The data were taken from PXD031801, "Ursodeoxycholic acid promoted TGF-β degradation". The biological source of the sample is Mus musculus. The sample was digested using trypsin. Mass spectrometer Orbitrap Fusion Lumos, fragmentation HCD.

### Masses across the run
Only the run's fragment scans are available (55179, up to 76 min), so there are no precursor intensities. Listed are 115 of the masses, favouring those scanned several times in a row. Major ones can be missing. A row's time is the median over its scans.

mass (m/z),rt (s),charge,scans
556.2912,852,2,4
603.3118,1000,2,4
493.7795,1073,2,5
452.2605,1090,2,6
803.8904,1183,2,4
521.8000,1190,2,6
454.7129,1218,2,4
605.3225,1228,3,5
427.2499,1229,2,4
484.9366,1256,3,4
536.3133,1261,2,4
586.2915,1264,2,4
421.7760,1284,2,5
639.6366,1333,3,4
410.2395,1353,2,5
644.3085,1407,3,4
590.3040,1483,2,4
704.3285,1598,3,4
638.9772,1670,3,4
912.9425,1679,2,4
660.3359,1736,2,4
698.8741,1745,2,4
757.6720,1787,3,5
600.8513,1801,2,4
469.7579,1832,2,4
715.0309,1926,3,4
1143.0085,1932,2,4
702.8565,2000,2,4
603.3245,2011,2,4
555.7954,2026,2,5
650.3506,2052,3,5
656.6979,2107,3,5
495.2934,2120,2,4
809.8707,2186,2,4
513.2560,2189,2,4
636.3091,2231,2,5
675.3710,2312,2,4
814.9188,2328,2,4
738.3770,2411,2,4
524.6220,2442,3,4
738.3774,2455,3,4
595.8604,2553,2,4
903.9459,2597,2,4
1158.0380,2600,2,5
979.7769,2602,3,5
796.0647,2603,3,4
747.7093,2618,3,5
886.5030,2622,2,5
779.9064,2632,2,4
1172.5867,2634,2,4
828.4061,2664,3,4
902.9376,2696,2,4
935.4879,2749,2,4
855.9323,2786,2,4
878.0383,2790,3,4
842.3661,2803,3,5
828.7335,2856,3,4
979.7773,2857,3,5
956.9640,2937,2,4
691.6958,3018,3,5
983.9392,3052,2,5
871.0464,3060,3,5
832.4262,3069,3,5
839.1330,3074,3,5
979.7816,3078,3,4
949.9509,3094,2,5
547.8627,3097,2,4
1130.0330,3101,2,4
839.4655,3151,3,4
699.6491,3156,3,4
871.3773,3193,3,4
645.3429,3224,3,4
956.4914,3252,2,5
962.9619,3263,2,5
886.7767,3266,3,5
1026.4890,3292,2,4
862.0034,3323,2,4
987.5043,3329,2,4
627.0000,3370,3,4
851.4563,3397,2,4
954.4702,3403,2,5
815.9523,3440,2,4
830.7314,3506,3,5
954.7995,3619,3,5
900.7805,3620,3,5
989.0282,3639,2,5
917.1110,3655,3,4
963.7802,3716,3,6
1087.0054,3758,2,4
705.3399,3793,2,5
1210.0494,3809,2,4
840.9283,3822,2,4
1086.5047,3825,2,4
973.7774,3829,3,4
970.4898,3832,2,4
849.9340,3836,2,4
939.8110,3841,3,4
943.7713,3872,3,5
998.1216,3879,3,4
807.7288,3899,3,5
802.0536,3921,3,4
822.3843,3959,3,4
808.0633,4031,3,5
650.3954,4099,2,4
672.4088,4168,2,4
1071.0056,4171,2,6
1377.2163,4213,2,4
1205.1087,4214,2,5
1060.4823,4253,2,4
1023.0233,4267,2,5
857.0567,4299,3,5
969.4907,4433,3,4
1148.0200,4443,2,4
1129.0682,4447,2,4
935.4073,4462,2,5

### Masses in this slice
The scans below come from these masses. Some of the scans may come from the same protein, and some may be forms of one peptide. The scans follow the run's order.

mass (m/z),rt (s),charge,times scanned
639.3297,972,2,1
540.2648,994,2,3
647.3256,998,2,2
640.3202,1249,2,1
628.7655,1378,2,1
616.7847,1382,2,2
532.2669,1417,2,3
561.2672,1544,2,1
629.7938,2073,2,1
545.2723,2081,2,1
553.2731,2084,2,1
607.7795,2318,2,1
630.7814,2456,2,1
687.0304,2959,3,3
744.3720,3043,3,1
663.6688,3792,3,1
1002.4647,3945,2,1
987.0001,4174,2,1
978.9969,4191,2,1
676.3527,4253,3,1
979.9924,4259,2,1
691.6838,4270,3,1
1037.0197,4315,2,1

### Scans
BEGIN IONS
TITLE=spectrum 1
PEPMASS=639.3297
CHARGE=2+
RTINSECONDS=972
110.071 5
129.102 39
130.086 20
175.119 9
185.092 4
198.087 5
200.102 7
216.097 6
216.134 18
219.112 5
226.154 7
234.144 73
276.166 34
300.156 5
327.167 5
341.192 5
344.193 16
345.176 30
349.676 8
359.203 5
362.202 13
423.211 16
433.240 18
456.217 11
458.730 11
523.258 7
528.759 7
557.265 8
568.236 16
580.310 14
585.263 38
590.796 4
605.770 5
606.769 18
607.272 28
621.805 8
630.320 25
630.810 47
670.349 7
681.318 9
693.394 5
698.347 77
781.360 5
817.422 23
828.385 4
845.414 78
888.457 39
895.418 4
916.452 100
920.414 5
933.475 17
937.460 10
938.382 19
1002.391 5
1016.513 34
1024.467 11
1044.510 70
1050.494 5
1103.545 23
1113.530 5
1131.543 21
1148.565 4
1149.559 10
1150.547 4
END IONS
Likeliest peptide: (+26.02)-ASRDEIFAQSK - fairly confident, 90%
Source protein: Myosin-10 (Myh10, Q61879)
Fragment annotation: b8 = 916.452; b7 = 845.414; b6 = 698.347; y2 = 234.144; b9 = 1044.510; precursor-NH3++ = 630.810; y1-H2O = 129.102; a8 = 888.457; b5 = 585.263; a9 = 1016.513; y3-NH3 = 345.176; precursor-H2O++ = 630.320; a10 = 1103.545; a7 = 817.422; b10 = 1131.543; y1-NH3 = 130.086; y4 = 433.240; y2-H2O = 216.134; y3-H2O = 344.193; b7++ = 423.211; b5-NH3 = 568.236; y5 = 580.310; y3 = 362.202; b8++ = 458.730; b4 = 456.217; y8 = 937.460; b6-NH3 = 681.318; b6++ = 349.676; b10-H2O++ = 557.265; int(AQ) = 200.102; a6 = 670.349; int(QS) = 216.097; b3 = 341.192; int(FA) = 219.112; b10-H2O = 1113.530; y6 = 693.394; int(QS-H2O) = 198.087; b7-NH3 = 828.385; b2 = 185.092; y10++ = 590.796

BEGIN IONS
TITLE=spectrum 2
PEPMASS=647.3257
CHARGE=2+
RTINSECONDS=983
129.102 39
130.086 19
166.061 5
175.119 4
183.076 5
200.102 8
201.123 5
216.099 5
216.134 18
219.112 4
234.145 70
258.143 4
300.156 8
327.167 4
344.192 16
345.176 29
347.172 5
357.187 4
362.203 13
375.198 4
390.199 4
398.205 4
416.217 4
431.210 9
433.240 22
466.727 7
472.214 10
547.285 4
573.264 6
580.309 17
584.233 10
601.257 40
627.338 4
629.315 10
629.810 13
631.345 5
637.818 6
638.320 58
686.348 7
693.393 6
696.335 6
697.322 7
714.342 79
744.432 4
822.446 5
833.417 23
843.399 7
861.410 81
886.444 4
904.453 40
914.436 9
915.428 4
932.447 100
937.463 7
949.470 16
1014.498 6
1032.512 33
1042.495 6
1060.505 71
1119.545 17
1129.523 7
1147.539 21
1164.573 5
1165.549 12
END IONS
Compared with scan 1, the neutral mass is about 15.99 Da heavier. Recurring here: that scan's y2, y3, y4, y5, y6 and y8. Shifted by that mass: scan 1's b3 to 357.187, b4 to 472.214, b5 to 601.257, b6 to 714.342, b7 to 861.410.
Likeliest peptide: (+42.01)-ASRDEIFAQSK - fairly confident, 90%
Source protein: Myosin-10 (Myh10, Q61879)
Fragment annotation: b8 = 932.447; b7 = 861.410; b6 = 714.342; b9 = 1060.505; y2 = 234.145; precursor-H2O++ = 638.320; a8 = 904.453; b5 = 601.257; y1-H2O = 129.102; a9 = 1032.512; y3-NH3 = 345.176; a7 = 833.417; y4 = 433.240; b10 = 1147.539; y1-NH3 = 130.086; y2-H2O = 216.134; a10 = 1119.545; y5 = 580.309; y3-H2O = 344.192; y3 = 362.203; b5-NH3 = 584.233; b4 = 472.214; b7++ = 431.210; b8-H2O = 914.436; int(AQ) = 200.102; a6 = 686.348; b7-H2O = 843.399; b10-H2O = 1129.523; y8 = 937.463; b8++ = 466.727; b9-H2O = 1042.495; b6-H2O = 696.335; a5 = 573.264; y6 = 693.393; b2-H2O = 183.076; int(QS) = 216.099; int(FAQ) = 347.172; b3 = 357.187; y9++ = 547.285; int(FA) = 219.112; b8-NH3 = 915.428; y4-NH3 = 416.217

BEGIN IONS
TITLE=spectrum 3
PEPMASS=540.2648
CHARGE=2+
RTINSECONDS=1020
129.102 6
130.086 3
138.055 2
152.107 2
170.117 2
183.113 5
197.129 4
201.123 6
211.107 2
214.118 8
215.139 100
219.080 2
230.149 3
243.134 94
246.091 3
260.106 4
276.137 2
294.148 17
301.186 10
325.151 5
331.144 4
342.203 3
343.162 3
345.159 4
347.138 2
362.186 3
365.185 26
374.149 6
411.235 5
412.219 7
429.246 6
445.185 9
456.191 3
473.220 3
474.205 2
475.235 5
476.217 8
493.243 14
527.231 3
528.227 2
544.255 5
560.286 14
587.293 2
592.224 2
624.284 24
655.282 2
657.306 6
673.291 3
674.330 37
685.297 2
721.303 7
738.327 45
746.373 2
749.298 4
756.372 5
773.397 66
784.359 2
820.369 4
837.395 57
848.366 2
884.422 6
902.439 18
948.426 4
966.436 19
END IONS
Likeliest peptide: LEVNMQAM(+15.99)K - confident, 99%
Source protein: Myosin-10 (Myh10, Q61879)
Fragment annotation: a2 = 215.139; b2 = 243.134; y7-CH4SO = 773.397; y7 = 837.395; y6 = 738.327; y6-CH4SO = 674.330; y3 = 365.185; y5 = 624.284; y8 = 966.436; y8-CH4SO = 902.439; y2 = 294.148; y5-CH4SO = 560.286; y4 = 493.243; y3-CH4SO = 301.186; int(NMQA) = 445.185; y4-NH3 = 476.217; int(VN) = 214.118; y6-NH3 = 721.303; y1-H2O = 129.102; y4-CH4SO = 429.246; int(NMQ) = 374.149; y4-H2O = 475.235; int(EVN-H2O) = 325.151; y8-H2O = 948.426; y7-NH3 = 820.369; int(VNM) = 345.159; int(MQ) = 260.106; int(MQA) = 331.144; b3 = 342.203; y2-CH4SO = 230.149; y1-NH3 = 130.086; int(EVN) = 343.162; int(VNMQ) = 473.220; int(NM) = 246.091; int(AM(+15.99)) = 219.080; int(QAM(+15.99)) = 347.138; y2-H2O = 276.137; int(EVNM) = 474.205

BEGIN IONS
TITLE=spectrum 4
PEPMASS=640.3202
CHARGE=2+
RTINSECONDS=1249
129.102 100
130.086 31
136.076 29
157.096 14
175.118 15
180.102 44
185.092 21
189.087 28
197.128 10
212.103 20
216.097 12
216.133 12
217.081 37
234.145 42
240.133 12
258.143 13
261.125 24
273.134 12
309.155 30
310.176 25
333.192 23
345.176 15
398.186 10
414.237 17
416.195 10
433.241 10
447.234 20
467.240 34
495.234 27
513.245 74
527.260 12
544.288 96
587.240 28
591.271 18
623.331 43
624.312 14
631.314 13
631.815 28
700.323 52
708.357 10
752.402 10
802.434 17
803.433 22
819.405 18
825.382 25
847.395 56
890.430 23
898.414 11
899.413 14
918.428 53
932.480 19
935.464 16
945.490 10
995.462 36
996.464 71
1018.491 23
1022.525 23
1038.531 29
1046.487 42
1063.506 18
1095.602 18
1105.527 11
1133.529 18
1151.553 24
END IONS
Relative to scan 1, this peptide measures about 1.98 Da heavier. The peaks in common include that scan's y2 and y4. Shifted by that mass: scan 1's b5 to 587.240, b6 to 700.323, b7 to 847.395, b8 to 918.428, b9 to 1046.487.
Likeliest peptide: AS(+27.99)RDEIFAQSK - tentative, 60%; or (+27.99)-ASRDEIFAQSK - doubtful, 15%
Source protein: Myosin-10 (Myh10, Q61879), if the peptide is right
Fragment annotation (top candidate): y1-H2O = 129.102; b7 = 847.395; b8 = 918.428; b6 = 700.323; y2 = 234.145; b9 = 1046.487; y1-NH3 = 130.086; b5 = 587.240; a8 = 890.430; a9 = 1018.491; b10 = 1133.529; y3-NH3 = 345.176; precursor-H2O++ = 631.314; y2-H2O = 216.133; a10 = 1105.527; y4 = 433.241

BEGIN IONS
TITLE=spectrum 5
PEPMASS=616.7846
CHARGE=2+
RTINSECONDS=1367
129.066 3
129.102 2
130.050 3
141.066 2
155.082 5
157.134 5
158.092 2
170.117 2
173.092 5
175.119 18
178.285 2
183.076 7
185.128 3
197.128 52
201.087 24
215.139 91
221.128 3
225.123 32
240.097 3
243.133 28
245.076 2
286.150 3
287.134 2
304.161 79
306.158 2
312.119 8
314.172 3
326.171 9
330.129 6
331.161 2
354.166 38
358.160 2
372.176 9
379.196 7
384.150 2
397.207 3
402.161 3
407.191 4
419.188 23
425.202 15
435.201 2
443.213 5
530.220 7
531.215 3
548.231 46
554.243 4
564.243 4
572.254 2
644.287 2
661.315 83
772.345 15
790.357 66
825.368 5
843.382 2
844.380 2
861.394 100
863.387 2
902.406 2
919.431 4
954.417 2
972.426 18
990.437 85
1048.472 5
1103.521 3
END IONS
Likeliest peptide: ELEAELEDER - confident, 99%
Source protein: Myosin-10 (Myh10, Q61879)
Fragment annotation: y7 = 861.394; a2 = 215.139; y8 = 990.437; y5 = 661.315; y2 = 304.161; y6 = 790.357; y4 = 548.231; b3-H2O = 354.166; b2-H2O = 225.123; b2 = 243.133; int(EA) = 201.087; y3 = 419.188; y1 = 175.119; y8-H2O = 972.426; y6-H2O = 772.345; b4-H2O = 425.202; b3 = 372.176; int(EAE-H2O) = 312.119; int(EA-H2O) = 183.076; y4-H2O = 530.220; int(EAE) = 330.129; int(EA-CO) = 173.092; b4 = 443.213; b5-H2O = 554.243; y3-NH3 = 402.161; y9 = 1103.521; y2-H2O = 286.150; int(ED) = 245.076; y5-NH3 = 644.287; y2-NH3 = 287.134; b5 = 572.254; int(LED) = 358.160; y1-NH3 = 158.092; y7-H2O = 843.382; y5++ = 331.161
Likely interfering peptide: ALEQQVEEMR, charge 2, m/z 616.80; its peaks: b2 = 185.128; y2 = 306.158; b3 = 314.172; y3 = 435.201; y4 = 564.243; y7 = 919.431; y8 = 1048.472

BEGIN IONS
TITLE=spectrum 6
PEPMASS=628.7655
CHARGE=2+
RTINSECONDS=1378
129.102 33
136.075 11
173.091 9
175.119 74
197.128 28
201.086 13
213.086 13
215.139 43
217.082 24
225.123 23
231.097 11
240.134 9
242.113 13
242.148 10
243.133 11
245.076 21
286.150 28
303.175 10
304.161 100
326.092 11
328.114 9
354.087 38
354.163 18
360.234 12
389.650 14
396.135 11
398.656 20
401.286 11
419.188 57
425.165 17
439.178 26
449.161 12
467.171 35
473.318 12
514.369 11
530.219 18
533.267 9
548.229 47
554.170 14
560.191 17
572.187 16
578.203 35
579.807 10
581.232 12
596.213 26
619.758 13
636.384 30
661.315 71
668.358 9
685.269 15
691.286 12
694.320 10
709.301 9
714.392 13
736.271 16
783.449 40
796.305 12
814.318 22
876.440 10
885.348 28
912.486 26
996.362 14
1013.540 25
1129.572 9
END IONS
Compared with scan 5, this peptide measures about 23.96 Da heavier. Recurring here: that scan's b2, y1, y2, y3, y4 and y5. Shifted by that mass: that scan's b5 to 596.213, y6 to 814.318, y7 to 885.348.
Likeliest peptide: ELEAELEDER with an aluminium ion in place of three protons (+23.958 Da); the site is not settled - fairly confident, 90%
Source protein: Myosin-10 (Myh10, Q61879)
Fragment annotation: y2 = 304.161; y1 = 175.119; y5 = 661.315; y3 = 419.188; y4 = 548.229; a2 = 215.139; int(EAE(+23.96)) = 354.087; int(LEAE(+23.96)) = 467.171; b5-H2O = 578.203; y7 = 885.348; y2-H2O = 286.150; b5 = 596.213; int(ED-CO) = 217.082; b2-H2O = 225.123; y6 = 814.318; int(ED) = 245.076; y6-H2O++ = 398.656; y4-H2O = 530.219; b3-H2O = 354.163; int(EA) = 201.086; precursor-H2O++ = 619.758; y6-H2O = 796.305; b6-H2O = 691.286; int(E(+23.96)LE) = 396.135; b2 = 243.133; b6 = 709.301; int(EA-CO) = 173.091

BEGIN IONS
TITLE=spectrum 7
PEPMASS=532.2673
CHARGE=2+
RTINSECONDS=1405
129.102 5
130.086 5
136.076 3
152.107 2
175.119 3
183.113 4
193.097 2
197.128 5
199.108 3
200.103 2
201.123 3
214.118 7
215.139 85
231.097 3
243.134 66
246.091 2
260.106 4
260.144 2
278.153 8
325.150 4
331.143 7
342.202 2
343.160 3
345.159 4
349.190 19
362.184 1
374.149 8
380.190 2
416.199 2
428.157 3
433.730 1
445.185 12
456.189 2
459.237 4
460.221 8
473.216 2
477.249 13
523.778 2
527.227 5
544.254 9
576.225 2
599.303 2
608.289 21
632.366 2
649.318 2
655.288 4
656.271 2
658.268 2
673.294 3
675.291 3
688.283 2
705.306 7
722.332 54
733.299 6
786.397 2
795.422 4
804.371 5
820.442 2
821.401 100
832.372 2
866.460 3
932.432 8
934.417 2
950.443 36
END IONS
Relative to scan 3, this peptide measures about 16.00 Da lighter. Shared peaks include scan 3's b2 and b3. Shifted by that mass: that scan's y2 to 278.153, y3 to 349.190, y4 to 477.249, y5 to 608.289, y6 to 722.332.
Likeliest peptide: LEVNMQAMK - confident, 99%
Source protein: Myosin-10 (Myh10, Q61879)
Fragment annotation: y7 = 821.401; a2 = 215.139; b2 = 243.134; y6 = 722.332; y8 = 950.443; y5 = 608.289; y3 = 349.190; y4 = 477.249; int(NMQA) = 445.185; y2 = 278.153; y8-H2O = 932.432; y4-NH3 = 460.221; int(NMQ) = 374.149; y6-NH3 = 705.306; int(VN) = 214.118; int(MQA) = 331.143; y1-H2O = 129.102; y1-NH3 = 130.086; y7-NH3 = 804.371; int(EVN-H2O) = 325.150; int(MQ) = 260.106; int(VNM) = 345.159; y4-H2O = 459.237; int(EVN) = 343.160; b3 = 342.202; int(VNMQ) = 473.216; int(QA) = 200.103; int(NM) = 246.091; y2-H2O = 260.144

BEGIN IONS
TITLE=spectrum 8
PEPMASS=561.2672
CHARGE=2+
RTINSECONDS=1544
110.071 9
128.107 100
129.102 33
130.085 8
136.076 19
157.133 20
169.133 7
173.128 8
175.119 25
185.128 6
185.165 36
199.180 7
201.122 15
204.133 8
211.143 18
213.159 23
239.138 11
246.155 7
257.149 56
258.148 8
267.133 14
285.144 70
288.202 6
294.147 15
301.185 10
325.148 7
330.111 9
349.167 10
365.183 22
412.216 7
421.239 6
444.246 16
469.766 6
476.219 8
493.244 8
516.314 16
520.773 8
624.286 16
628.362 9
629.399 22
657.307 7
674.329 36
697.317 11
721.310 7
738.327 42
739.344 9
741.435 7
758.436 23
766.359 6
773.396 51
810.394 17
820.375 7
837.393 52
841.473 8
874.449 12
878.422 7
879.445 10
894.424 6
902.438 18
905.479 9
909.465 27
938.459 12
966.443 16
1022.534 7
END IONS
Against scan 3, the neutral mass is about 42.00 Da heavier. Recurring here: scan 3's y2, y3, y4, y5, y6, y7 and y8. Moved by the same mass: scan 3's b2 to 285.144.
Likeliest peptide: (+42.01)-LEVNMQAM(+15.99)K - leaning, 80%
Source protein: Myosin-10 (Myh10, Q61879), if the peptide is right
Fragment annotation: a1 = 128.107; b2 = 285.144; a2 = 257.149; y7 = 837.393; y7-CH4SO = 773.396; y6 = 738.327; y6-CH4SO = 674.329; y1-H2O = 129.102; y3 = 365.183; y8-CH4SO = 902.438; b7-H2O = 810.394; y8 = 966.443; y5 = 624.286; y2 = 294.147; b2-H2O = 267.133; y3-CH4SO = 301.185; b6-H2O = 739.344; y1-NH3 = 130.085; y4 = 493.244; y4-NH3 = 476.219; y6-NH3 = 721.310; y7-NH3 = 820.375

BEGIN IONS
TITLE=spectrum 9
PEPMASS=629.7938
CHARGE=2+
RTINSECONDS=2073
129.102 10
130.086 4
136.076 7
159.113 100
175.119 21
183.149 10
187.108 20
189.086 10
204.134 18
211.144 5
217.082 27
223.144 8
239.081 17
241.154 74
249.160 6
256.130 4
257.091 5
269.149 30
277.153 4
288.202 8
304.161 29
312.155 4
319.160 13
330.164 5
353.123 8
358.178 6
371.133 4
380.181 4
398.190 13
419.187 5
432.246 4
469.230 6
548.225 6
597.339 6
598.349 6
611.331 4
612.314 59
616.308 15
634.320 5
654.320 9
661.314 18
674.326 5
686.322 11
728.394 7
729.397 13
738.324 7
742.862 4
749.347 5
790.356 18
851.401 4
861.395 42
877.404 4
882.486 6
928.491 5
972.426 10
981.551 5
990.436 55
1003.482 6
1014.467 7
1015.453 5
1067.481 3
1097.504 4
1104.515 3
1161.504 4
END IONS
Against scan 5, this peptide measures about 26.02 Da heavier. The peaks in common include scan 5's y1, y2, y3, y4, y5, y6, y7 and y8. Shifted by that mass: that scan's b2 to 269.149, b3 to 398.190, b4 to 469.230.
Likeliest peptide: (+26.02)-ELEAELEDER - fairly confident, 85%
Source protein: Myosin-10 (Myh10, Q61879)
Fragment annotation: a2 = 241.154; y8 = 990.436; y7 = 861.395; b2 = 269.149; y2 = 304.161; y1 = 175.119; y5 = 661.314; y6 = 790.356; b3 = 398.190; y8-H2O = 972.426; b4 = 469.230; y4 = 548.225; y3 = 419.187; b3-H2O = 380.181

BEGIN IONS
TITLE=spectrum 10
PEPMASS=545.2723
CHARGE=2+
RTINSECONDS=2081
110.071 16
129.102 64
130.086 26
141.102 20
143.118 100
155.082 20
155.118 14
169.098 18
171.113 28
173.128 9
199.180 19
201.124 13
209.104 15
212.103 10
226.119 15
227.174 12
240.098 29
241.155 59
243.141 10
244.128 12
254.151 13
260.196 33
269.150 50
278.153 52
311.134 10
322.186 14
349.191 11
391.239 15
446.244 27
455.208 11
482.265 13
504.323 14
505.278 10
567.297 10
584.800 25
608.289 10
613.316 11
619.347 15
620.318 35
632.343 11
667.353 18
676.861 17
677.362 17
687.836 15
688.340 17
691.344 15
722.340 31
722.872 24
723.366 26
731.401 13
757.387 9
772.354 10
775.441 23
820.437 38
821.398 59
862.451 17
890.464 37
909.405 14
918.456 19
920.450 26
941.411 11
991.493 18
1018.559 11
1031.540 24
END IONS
Against scan 7, this peptide measures about 26.01 Da heavier. Shared peaks include scan 7's y2, y3, y5, y6 and y7. Moved by the same mass: scan 7's b2 to 269.150.
Likeliest peptide: (+26.02)-LEVNMQAMK - fairly confident, 85%
Source protein: Myosin-10 (Myh10, Q61879)
Fragment annotation: y1-H2O = 129.102; y7 = 821.398; a2 = 241.155; y2 = 278.153; b2 = 269.150; y6 = 722.340; y1-NH3 = 130.086; b4 = 482.265; y3 = 349.191; y5 = 608.289

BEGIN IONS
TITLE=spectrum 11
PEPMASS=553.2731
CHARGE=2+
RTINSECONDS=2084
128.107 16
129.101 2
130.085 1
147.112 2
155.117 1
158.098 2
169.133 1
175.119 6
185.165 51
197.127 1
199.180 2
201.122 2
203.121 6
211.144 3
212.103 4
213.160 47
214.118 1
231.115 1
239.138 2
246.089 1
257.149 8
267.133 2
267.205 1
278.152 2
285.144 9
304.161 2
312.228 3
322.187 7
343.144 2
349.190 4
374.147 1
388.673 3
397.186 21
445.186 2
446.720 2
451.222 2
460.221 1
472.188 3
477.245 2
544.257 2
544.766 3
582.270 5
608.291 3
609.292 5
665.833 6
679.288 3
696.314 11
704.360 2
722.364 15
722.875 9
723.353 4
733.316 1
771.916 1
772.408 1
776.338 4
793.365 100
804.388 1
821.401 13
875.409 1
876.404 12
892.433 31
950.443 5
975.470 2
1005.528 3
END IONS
Relative to scan 7, this peptide measures about 42.01 Da heavier. The peaks in common include scan 7's y2, y3, y4, y5, y7 and y8. Shifted by that mass: scan 7's b2 to 285.144.
Likeliest peptide: (+42.01)-LEVNMQAMK - leaning, 75%
Source protein: Myosin-10 (Myh10, Q61879), if the peptide is right
Fragment annotation: a1 = 128.107; y7 = 821.401; b2 = 285.144; a2 = 257.149; y8 = 950.443; y3 = 349.190; y5 = 608.291; precursor-NH3++ = 544.766; y2 = 278.152; y1-H2O = 129.101; y1 = 147.112; b2-H2O = 267.133; y4 = 477.245; y1-NH3 = 130.085; y4-NH3 = 460.221

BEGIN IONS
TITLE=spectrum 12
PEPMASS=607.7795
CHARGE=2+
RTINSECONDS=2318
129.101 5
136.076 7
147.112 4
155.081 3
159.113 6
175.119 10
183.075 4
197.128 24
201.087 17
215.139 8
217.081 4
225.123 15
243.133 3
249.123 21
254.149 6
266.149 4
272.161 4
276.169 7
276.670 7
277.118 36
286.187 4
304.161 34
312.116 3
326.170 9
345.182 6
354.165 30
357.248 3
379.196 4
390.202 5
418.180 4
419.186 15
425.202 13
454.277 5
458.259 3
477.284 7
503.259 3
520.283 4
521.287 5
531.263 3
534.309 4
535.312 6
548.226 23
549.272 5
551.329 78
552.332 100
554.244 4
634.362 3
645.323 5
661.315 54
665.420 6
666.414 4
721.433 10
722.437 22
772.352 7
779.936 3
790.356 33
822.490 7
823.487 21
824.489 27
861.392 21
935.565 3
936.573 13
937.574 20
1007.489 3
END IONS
Compared with scan 5, this peptide measures about 18.01 Da lighter. Recurring here: that scan's b2, y1, y2, y3, y4, y5, y6 and y7. Shifted by that mass: scan 5's b3 to 354.165, b4 to 425.202, b5 to 554.244.
Likeliest peptide: ELE(-18.01)AELEDER - leaning, 80%; or E(-18.01)LEAELEDER - doubtful, 10%
Source protein: Myosin-10 (Myh10, Q61879)
Fragment annotation (top candidate): y5 = 661.315; y2 = 304.161; y6 = 790.356; b3 = 354.165; y4 = 548.226; y7 = 861.392; b2-H2O = 225.123; y3 = 419.186; b4 = 425.202; y1 = 175.119; a3 = 326.170; a2 = 215.139; y6-H2O = 772.352; b5 = 554.244; b2 = 243.133; int(E(-18.01)AE) = 312.116

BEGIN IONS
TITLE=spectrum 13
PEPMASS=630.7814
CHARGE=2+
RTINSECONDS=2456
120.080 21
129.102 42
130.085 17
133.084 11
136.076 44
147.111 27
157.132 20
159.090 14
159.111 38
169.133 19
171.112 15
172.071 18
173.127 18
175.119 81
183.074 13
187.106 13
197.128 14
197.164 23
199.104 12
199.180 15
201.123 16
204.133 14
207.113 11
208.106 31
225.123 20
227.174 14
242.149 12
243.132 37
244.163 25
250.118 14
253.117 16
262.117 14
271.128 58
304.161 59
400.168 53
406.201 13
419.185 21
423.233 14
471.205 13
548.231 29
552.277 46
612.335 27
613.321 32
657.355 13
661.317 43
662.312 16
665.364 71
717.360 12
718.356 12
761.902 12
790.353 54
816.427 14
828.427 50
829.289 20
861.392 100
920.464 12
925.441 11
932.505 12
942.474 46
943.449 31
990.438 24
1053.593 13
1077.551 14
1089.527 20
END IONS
Against scan 5, the neutral mass is about 27.99 Da heavier. Shared peaks include that scan's y1, y2, y3, y4, y5, y6, y7 and y8. Shifted by that mass: that scan's b2 to 271.128, b3 to 400.168, b4 to 471.205.
Likeliest peptide: (+27.99)-ELEAELEDER - fairly confident, 85%
Source protein: Myosin-10 (Myh10, Q61879)
Fragment annotation: y7 = 861.392; y1 = 175.119; y2 = 304.161; b2 = 271.128; y6 = 790.353; b3 = 400.168; y5 = 661.317; a2 = 243.132; y4 = 548.231; y8 = 990.438; y3 = 419.185; b2-H2O = 253.117; b4 = 471.205

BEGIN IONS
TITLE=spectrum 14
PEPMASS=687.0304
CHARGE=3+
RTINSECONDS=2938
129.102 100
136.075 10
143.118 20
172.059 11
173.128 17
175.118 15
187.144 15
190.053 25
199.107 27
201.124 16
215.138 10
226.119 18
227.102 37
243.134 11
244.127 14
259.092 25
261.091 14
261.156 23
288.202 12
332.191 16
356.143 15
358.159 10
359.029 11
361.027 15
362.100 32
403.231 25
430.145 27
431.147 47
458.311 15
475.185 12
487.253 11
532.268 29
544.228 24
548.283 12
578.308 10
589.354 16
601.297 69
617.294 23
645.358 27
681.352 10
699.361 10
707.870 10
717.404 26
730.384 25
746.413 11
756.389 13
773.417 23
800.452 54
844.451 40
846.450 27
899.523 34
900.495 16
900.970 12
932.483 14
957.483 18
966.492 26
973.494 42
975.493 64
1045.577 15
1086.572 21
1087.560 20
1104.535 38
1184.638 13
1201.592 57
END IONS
Likeliest peptide: KMEIDLKDLEAQIEAANK - confident, 99%
Source protein: Myosin-10 (Myh10, Q61879)
Fragment annotation: y1-H2O = 129.102; y11++ = 601.297; y11 = 1201.592; b8 = 973.494; y8 = 844.451; y5 = 532.268; y6 = 645.358; y4 = 403.231; b6 = 730.384; b5 = 617.294; y2 = 261.156; y7 = 773.417; b9 = 1086.572; y17-NH3++ = 957.483; y3 = 332.191; y2-NH3 = 244.127; y7-NH3 = 756.389; b8++ = 487.253; b12++ = 707.870; b12-NH3++ = 699.361; int(EID) = 358.159; precursor-NH3+++ = 681.352

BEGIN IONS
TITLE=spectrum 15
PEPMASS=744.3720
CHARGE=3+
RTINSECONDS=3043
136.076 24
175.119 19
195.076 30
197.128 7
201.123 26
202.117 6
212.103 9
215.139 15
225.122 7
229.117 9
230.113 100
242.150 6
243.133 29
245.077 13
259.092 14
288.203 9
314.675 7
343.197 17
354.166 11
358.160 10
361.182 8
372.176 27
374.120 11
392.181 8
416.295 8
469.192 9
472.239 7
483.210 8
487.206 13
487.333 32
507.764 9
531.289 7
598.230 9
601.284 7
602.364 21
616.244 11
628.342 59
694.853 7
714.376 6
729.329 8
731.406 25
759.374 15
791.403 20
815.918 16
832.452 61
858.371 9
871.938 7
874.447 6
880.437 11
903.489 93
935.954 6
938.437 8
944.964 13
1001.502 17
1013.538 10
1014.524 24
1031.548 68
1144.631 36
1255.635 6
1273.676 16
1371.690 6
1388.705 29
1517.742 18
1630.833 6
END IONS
Likeliest peptide: TQLEELEDELQATEDAKLR - confident, 99%
Source protein: Myosin-10 (Myh10, Q61879) (or a close relative)
Fragment annotation: b2 = 230.113; y8 = 903.489; y9 = 1031.548; y7 = 832.452; y11-H2O++ = 628.342; y10 = 1144.631; y4 = 487.333; y12 = 1388.705; int(LE) = 243.133; int(LEE) = 372.176; y6 = 731.406; y9-NH3 = 1014.524; y5 = 602.364; y1 = 175.119; y13 = 1517.742; y17++ = 1001.502; b3 = 343.197; y11 = 1273.676; y14++ = 815.918; y13++ = 759.374; int(LE-CO) = 215.139; int(EE) = 259.092; int(ED) = 245.077; y16++ = 944.964; int(ELED) = 487.206; int(LEE-H2O) = 354.166; y15++ = 880.437; int(EDE) = 374.120; y9-H2O = 1013.538; int(LED) = 358.160; b2-H2O = 212.103; y9-NH3++ = 507.764; y2 = 288.203; y3 = 416.295; b4 = 472.239; b5 = 601.284; y12++ = 694.853; int(LE-H2O) = 225.122; y16-H2O++ = 935.954; a2 = 202.117; int(QL) = 242.150; y14 = 1630.833

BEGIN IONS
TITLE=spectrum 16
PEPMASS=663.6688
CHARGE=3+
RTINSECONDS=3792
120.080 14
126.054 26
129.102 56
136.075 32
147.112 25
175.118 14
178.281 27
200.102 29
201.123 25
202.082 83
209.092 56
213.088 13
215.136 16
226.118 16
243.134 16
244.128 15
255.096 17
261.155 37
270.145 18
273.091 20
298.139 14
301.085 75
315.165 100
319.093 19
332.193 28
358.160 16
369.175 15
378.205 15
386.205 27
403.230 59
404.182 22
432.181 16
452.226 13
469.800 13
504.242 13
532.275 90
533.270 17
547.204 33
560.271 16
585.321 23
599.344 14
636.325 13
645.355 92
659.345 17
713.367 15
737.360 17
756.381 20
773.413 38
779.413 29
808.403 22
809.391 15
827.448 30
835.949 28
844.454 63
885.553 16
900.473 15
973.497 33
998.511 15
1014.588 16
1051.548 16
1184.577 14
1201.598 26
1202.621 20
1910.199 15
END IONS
Against scan 14, the neutral mass is about 70.08 Da lighter. Shared peaks include scan 14's y2, y3, y4, y5, y6, y7, y8 and y11. Shifted by that mass: scan 14's b5 to 547.204 (b4 here).
Likeliest peptide: (+42.01)-M(+15.99)EIDLKDLEAQIEAANK - fairly confident, 90%
Source protein: Myosin-10 (Myh10, Q61879)
Fragment annotation: y3-NH3 = 315.165; y6 = 645.355; y5 = 532.275; b2-H2O = 301.085; y8 = 844.454; y4 = 403.230; y1-H2O = 129.102; y7 = 773.413; y2 = 261.155; y9 = 973.497; b4 = 547.204; y15-NH3++ = 827.448; int(AQ) = 200.102; y14++ = 779.413; y3 = 332.193; y15++ = 835.949; y4-NH3 = 386.205; y11 = 1201.598; y1 = 147.112; a3 = 404.182; y7-NH3 = 756.381; b2 = 319.093; b2-CH4SO = 255.096; int(EID) = 358.160; b3 = 432.181; int(EI) = 243.134; int(EI-CO) = 215.136; y7-H2O++ = 378.205; y16++ = 900.473; y2-NH3 = 244.128; y11-NH3 = 1184.577

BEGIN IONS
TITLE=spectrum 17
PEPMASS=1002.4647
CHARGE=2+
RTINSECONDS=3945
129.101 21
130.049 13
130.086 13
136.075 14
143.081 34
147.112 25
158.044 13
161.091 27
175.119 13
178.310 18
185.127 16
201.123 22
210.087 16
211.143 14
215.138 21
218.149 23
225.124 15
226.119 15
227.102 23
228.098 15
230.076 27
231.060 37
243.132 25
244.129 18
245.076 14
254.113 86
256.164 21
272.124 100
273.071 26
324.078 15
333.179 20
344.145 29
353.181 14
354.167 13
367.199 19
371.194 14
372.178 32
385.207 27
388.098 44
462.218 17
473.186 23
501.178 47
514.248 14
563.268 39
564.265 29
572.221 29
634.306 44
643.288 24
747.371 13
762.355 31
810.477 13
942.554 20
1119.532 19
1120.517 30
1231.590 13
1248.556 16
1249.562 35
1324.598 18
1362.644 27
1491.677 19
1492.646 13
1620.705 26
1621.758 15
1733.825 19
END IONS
Likeliest peptide: (+42.01)-TQLEELEDELQATEDAK - fairly confident, 90%
Source protein: Myosin-10 (Myh10, Q61879) (or a close relative)
Fragment annotation: b2 = 272.124; b2-H2O = 254.113; y6 = 634.306; y5 = 563.268; int(LEE) = 372.178; y7 = 762.355; b3 = 385.207; y1 = 147.112; b5 = 643.288; y2 = 218.149; y2-NH3 = 201.123; y1-H2O = 129.101; y3 = 333.179; b3-H2O = 367.199; y10 = 1119.532; a2 = 244.129; y4 = 462.218; y11 = 1248.556; int(QLE-H2O) = 353.181; b4 = 514.248; int(QLE) = 371.194; int(LEE-H2O) = 354.167; y1-NH3 = 130.086

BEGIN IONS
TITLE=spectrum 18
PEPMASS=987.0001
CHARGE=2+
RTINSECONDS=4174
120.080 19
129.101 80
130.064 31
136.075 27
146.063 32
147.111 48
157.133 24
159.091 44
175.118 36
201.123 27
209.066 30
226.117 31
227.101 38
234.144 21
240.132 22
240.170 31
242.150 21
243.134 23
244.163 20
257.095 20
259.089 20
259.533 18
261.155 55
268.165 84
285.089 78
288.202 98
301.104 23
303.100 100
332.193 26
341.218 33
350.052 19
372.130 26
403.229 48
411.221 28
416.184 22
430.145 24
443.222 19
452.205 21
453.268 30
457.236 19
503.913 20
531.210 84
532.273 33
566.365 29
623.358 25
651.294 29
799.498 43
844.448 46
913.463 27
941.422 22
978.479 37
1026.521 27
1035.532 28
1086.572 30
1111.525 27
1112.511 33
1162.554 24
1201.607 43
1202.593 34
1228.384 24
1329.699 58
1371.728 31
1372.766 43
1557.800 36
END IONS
Relative to scan 16, the neutral mass is about 16.00 Da lighter. Recurring here: scan 16's y1, y2, y3, y4, y5, y8 and y11. Shifted by that mass: that scan's b2 to 303.100, b3 to 416.184, b4 to 531.210.
Likeliest peptide: (+26.02)-M(+15.99)EIDLKDLEAQIEAANK - leaning, 75%
Source protein: Myosin-10 (Myh10, Q61879), if the peptide is right
Fragment annotation: b2 = 303.100; b4 = 531.210; y1-H2O = 129.101; b2-H2O = 285.089; y12 = 1329.699; y2 = 261.155; y1 = 147.111; y4 = 403.229; y8 = 844.448; y11 = 1201.607; precursor-NH3++ = 978.479; y14 = 1557.800; b9-NH3 = 1112.511; y5 = 532.273; a1 = 146.063; y10 = 1086.572; b9-H2O = 1111.525; y3 = 332.193; b3 = 416.184

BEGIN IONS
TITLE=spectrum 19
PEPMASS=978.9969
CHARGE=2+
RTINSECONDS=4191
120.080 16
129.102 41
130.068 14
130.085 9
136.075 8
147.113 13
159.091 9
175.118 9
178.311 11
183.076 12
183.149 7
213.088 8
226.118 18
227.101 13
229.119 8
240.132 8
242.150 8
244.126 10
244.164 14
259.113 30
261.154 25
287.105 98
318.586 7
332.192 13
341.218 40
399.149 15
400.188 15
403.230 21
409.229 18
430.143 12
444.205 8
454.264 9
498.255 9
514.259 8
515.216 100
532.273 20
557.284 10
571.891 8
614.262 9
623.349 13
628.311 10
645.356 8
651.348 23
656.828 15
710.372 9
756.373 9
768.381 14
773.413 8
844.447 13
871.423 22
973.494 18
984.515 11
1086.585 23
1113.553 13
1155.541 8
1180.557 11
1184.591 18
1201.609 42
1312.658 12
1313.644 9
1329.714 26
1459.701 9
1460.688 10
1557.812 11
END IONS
Against scan 14, the neutral mass is about 102.09 Da lighter. The peaks in common include that scan's y2, y3, y4, y5, y6, y7, y8 and y11. Shifted by that mass, divided by the ion's charge: scan 14's b5 to 515.216 (b4 here), b8 to 871.423 (b7 here), b12++ to 656.828 (b11++ here).
Likeliest peptide: (+26.02)-MEIDLKDLEAQIEAANK - fairly confident, 85%
Source protein: Myosin-10 (Myh10, Q61879)
Fragment annotation: b4 = 515.216; b2 = 287.105; y11 = 1201.609; y1-H2O = 129.102; a2 = 259.113; y12 = 1329.714; y2 = 261.154; y10 = 1086.585; b7 = 871.423; y4 = 403.230; y5 = 532.273; y9 = 973.494; b10 = 1184.591; b11++ = 656.828; b3 = 400.188; a1 = 130.068; b9 = 1113.553; y3 = 332.192; y1 = 147.113; y8 = 844.447; b11 = 1312.658; y14 = 1557.812; b8 = 984.515; b9++ = 557.284; y2-NH3 = 244.126; b5 = 628.311; y1-NH3 = 130.085; y6 = 645.356; y7 = 773.413; int(ID) = 229.119; int(QI) = 242.150; y5-H2O = 514.259

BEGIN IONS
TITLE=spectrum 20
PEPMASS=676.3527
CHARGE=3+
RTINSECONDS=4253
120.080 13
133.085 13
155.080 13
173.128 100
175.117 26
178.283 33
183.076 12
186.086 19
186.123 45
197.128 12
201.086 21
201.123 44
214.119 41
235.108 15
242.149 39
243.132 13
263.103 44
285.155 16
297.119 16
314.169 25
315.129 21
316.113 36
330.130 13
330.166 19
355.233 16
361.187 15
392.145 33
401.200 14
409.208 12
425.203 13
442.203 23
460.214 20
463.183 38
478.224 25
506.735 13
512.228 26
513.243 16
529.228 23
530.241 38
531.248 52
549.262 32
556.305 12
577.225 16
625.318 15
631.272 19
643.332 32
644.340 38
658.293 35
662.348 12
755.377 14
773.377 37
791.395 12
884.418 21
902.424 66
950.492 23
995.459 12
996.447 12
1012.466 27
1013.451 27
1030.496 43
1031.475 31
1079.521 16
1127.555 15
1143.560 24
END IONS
Likeliest peptide: no peptide assigned

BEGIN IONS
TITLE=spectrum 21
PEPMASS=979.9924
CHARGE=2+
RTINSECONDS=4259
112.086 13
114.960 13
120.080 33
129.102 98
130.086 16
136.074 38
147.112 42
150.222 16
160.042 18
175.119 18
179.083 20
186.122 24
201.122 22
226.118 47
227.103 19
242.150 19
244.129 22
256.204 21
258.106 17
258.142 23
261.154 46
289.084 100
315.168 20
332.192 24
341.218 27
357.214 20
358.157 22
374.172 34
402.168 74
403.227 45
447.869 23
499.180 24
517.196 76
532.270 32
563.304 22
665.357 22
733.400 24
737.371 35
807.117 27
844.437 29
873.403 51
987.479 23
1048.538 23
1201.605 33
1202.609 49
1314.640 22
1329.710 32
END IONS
Against scan 19, this peptide measures about 1.99 Da heavier. Recurring here: that scan's y1, y2, y3, y4, y5, y8, y11 and y12. Shifted by that mass: that scan's b3 to 402.168, b4 to 517.196, b7 to 873.403, b11 to 1314.640.
Likeliest peptide: (+27.99)-MEIDLKDLEAQIEAANK - fairly confident, 90%
Source protein: Myosin-10 (Myh10, Q61879)
Fragment annotation: b2 = 289.084; y1-H2O = 129.102; b4 = 517.196; b3 = 402.168; b7 = 873.403; y11 isotope = 1202.609; y2 = 261.154; y4 = 403.227; y1 = 147.112; a3 = 374.172; y11 = 1201.605; y5 = 532.270; y12 = 1329.710; y8 = 844.437; b4-H2O = 499.180; y3 = 332.192; int(EID) = 358.157; y2-NH3 = 244.129; y12++ = 665.357; b11 = 1314.640; y3-NH3 = 315.168; int(DLK) = 357.214; int(QI) = 242.150; b1 = 160.042; y1-NH3 = 130.086

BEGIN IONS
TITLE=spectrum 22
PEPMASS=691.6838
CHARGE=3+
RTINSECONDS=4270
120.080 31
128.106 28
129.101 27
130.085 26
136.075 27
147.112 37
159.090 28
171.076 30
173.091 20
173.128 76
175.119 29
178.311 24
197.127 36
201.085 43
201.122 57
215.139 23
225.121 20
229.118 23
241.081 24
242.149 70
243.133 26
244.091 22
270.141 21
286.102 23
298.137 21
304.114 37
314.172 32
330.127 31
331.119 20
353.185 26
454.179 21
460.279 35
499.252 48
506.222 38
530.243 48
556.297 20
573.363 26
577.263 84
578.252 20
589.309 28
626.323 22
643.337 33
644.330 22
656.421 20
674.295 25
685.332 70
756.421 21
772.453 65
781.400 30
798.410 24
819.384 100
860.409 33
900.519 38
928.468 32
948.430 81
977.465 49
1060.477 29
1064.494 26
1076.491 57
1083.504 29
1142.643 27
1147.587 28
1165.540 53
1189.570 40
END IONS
Likeliest peptide: SLEAEILQLQEELAS(+27.99)SER - tentative, 45%; or SLEAEILQLQEELASS(+27.99)ER - tentative, 45%
Source protein: Myosin-10 (Myh10, Q61879)
Fragment annotation (top candidate): y7 = 819.384; y5 = 577.263; y8 = 948.430; a2 = 173.128; b2 = 201.122; y9 = 1076.491; b5 = 530.243; int(QLQE) = 499.252; y10 = 1189.570; y4 = 506.222; b6 = 643.337; int(LEA) = 314.172; y16-NH3++ = 928.468; y1 = 175.119; b7 = 756.421

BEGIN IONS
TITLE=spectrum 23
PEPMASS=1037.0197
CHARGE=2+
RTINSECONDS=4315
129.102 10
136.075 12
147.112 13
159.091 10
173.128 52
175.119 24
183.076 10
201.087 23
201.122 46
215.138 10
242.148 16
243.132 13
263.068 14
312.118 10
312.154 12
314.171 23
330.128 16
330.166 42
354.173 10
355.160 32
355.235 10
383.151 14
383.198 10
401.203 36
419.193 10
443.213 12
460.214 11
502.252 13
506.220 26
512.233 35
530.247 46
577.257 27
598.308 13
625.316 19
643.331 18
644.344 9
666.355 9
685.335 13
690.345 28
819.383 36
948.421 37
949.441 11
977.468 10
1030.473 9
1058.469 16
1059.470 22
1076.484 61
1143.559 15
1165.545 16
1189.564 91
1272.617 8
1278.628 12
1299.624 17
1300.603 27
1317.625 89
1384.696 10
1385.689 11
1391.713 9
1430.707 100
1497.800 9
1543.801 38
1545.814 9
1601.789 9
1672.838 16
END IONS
Likeliest peptide: SLEAEILQLQEELASS(+27.99)ER - leaning, 75%; or SLEAEILQLQEELAS(+27.99)SER - doubtful, 15%
Source protein: Myosin-10 (Myh10, Q61879)
Fragment annotation (top candidate): y12 = 1430.707; y10 = 1189.564; y11 = 1317.625; y9 = 1076.484; a2 = 173.128; b2 = 201.122; b5 = 530.247; b3 = 330.166; y13 = 1543.801; y8 = 948.421; y7 = 819.383; b4 = 401.203; b5-H2O = 512.233; y6 = 690.345; y5 = 577.257; y11-NH3 = 1300.603; y4 = 506.220; y1 = 175.119; int(EA) = 201.087; int(LEA) = 314.171; y9-NH3 = 1059.470; b6-H2O = 625.316; b6 = 643.331; y11-H2O = 1299.624; y14 = 1672.838; int(LQ) = 242.148; int(EAE) = 330.128; y9-H2O = 1058.469; int(LE) = 243.132; a5 = 502.252; b3-H2O = 312.154; int(LEAE) = 443.213; int(EA-H2O) = 183.076; y3 = 419.193; int(ILQ) = 355.235; int(LE-CO) = 215.138; b4-H2O = 383.198; int(EAE-H2O) = 312.118

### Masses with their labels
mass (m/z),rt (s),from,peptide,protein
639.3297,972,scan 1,(+26.02)-ASRDEIFAQSK,Myh10
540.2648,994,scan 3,LEVNMQAM(+15.99)K,Myh10
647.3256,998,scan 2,(+42.01)-ASRDEIFAQSK,Myh10
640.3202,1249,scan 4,AS(+27.99)RDEIFAQSK (uncertain),"Myh10, if the peptide is right"
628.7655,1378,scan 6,"ELEAELEDER plus an aluminium ion in place of three protons (+23.958 Da), site not determined",Myh10
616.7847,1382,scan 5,ELEAELEDER,Myh10
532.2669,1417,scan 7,LEVNMQAMK,Myh10
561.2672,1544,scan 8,(+42.01)-LEVNMQAM(+15.99)K (uncertain),"Myh10, if the peptide is right"
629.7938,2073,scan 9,(+26.02)-ELEAELEDER,Myh10
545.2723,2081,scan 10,(+26.02)-LEVNMQAMK,Myh10
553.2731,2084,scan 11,(+42.01)-LEVNMQAMK (uncertain),"Myh10, if the peptide is right"
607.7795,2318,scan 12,ELE(-18.01)AELEDER (site uncertain),Myh10
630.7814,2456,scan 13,(+27.99)-ELEAELEDER,Myh10
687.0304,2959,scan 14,KMEIDLKDLEAQIEAANK,Myh10
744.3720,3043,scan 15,TQLEELEDELQATEDAKLR,Myh10 (or a close relative)
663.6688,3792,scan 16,(+42.01)-M(+15.99)EIDLKDLEAQIEAANK,Myh10
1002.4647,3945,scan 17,(+42.01)-TQLEELEDELQATEDAK,Myh10 (or a close relative)
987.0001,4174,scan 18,(+26.02)-M(+15.99)EIDLKDLEAQIEAANK (uncertain),"Myh10, if the peptide is right"
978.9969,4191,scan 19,(+26.02)-MEIDLKDLEAQIEAANK,Myh10
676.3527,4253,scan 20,unknown,-
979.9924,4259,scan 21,(+27.99)-MEIDLKDLEAQIEAANK,Myh10
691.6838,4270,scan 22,SLEAEILQLQEELAS(+27.99)SER (site uncertain),Myh10
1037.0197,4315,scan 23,SLEAEILQLQEELASS(+27.99)ER (site uncertain),Myh10

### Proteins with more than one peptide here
- Scans 1, 2, 3, 5, 6, 7, 9, 10, 12, 13, 14, 15, 16, 17, 19, 21, 22 and 23: 8 peptides of Myosin-10 (Myh10, Q61879). These scans cover residues 1546-1573, 1600-1609, 1621-1638, 1666-1676 and 1684-1701 of its 1976 residues. 2 of the peptides could also come from a close relative. Scans 4, 8, 11 and 18 may belong here too.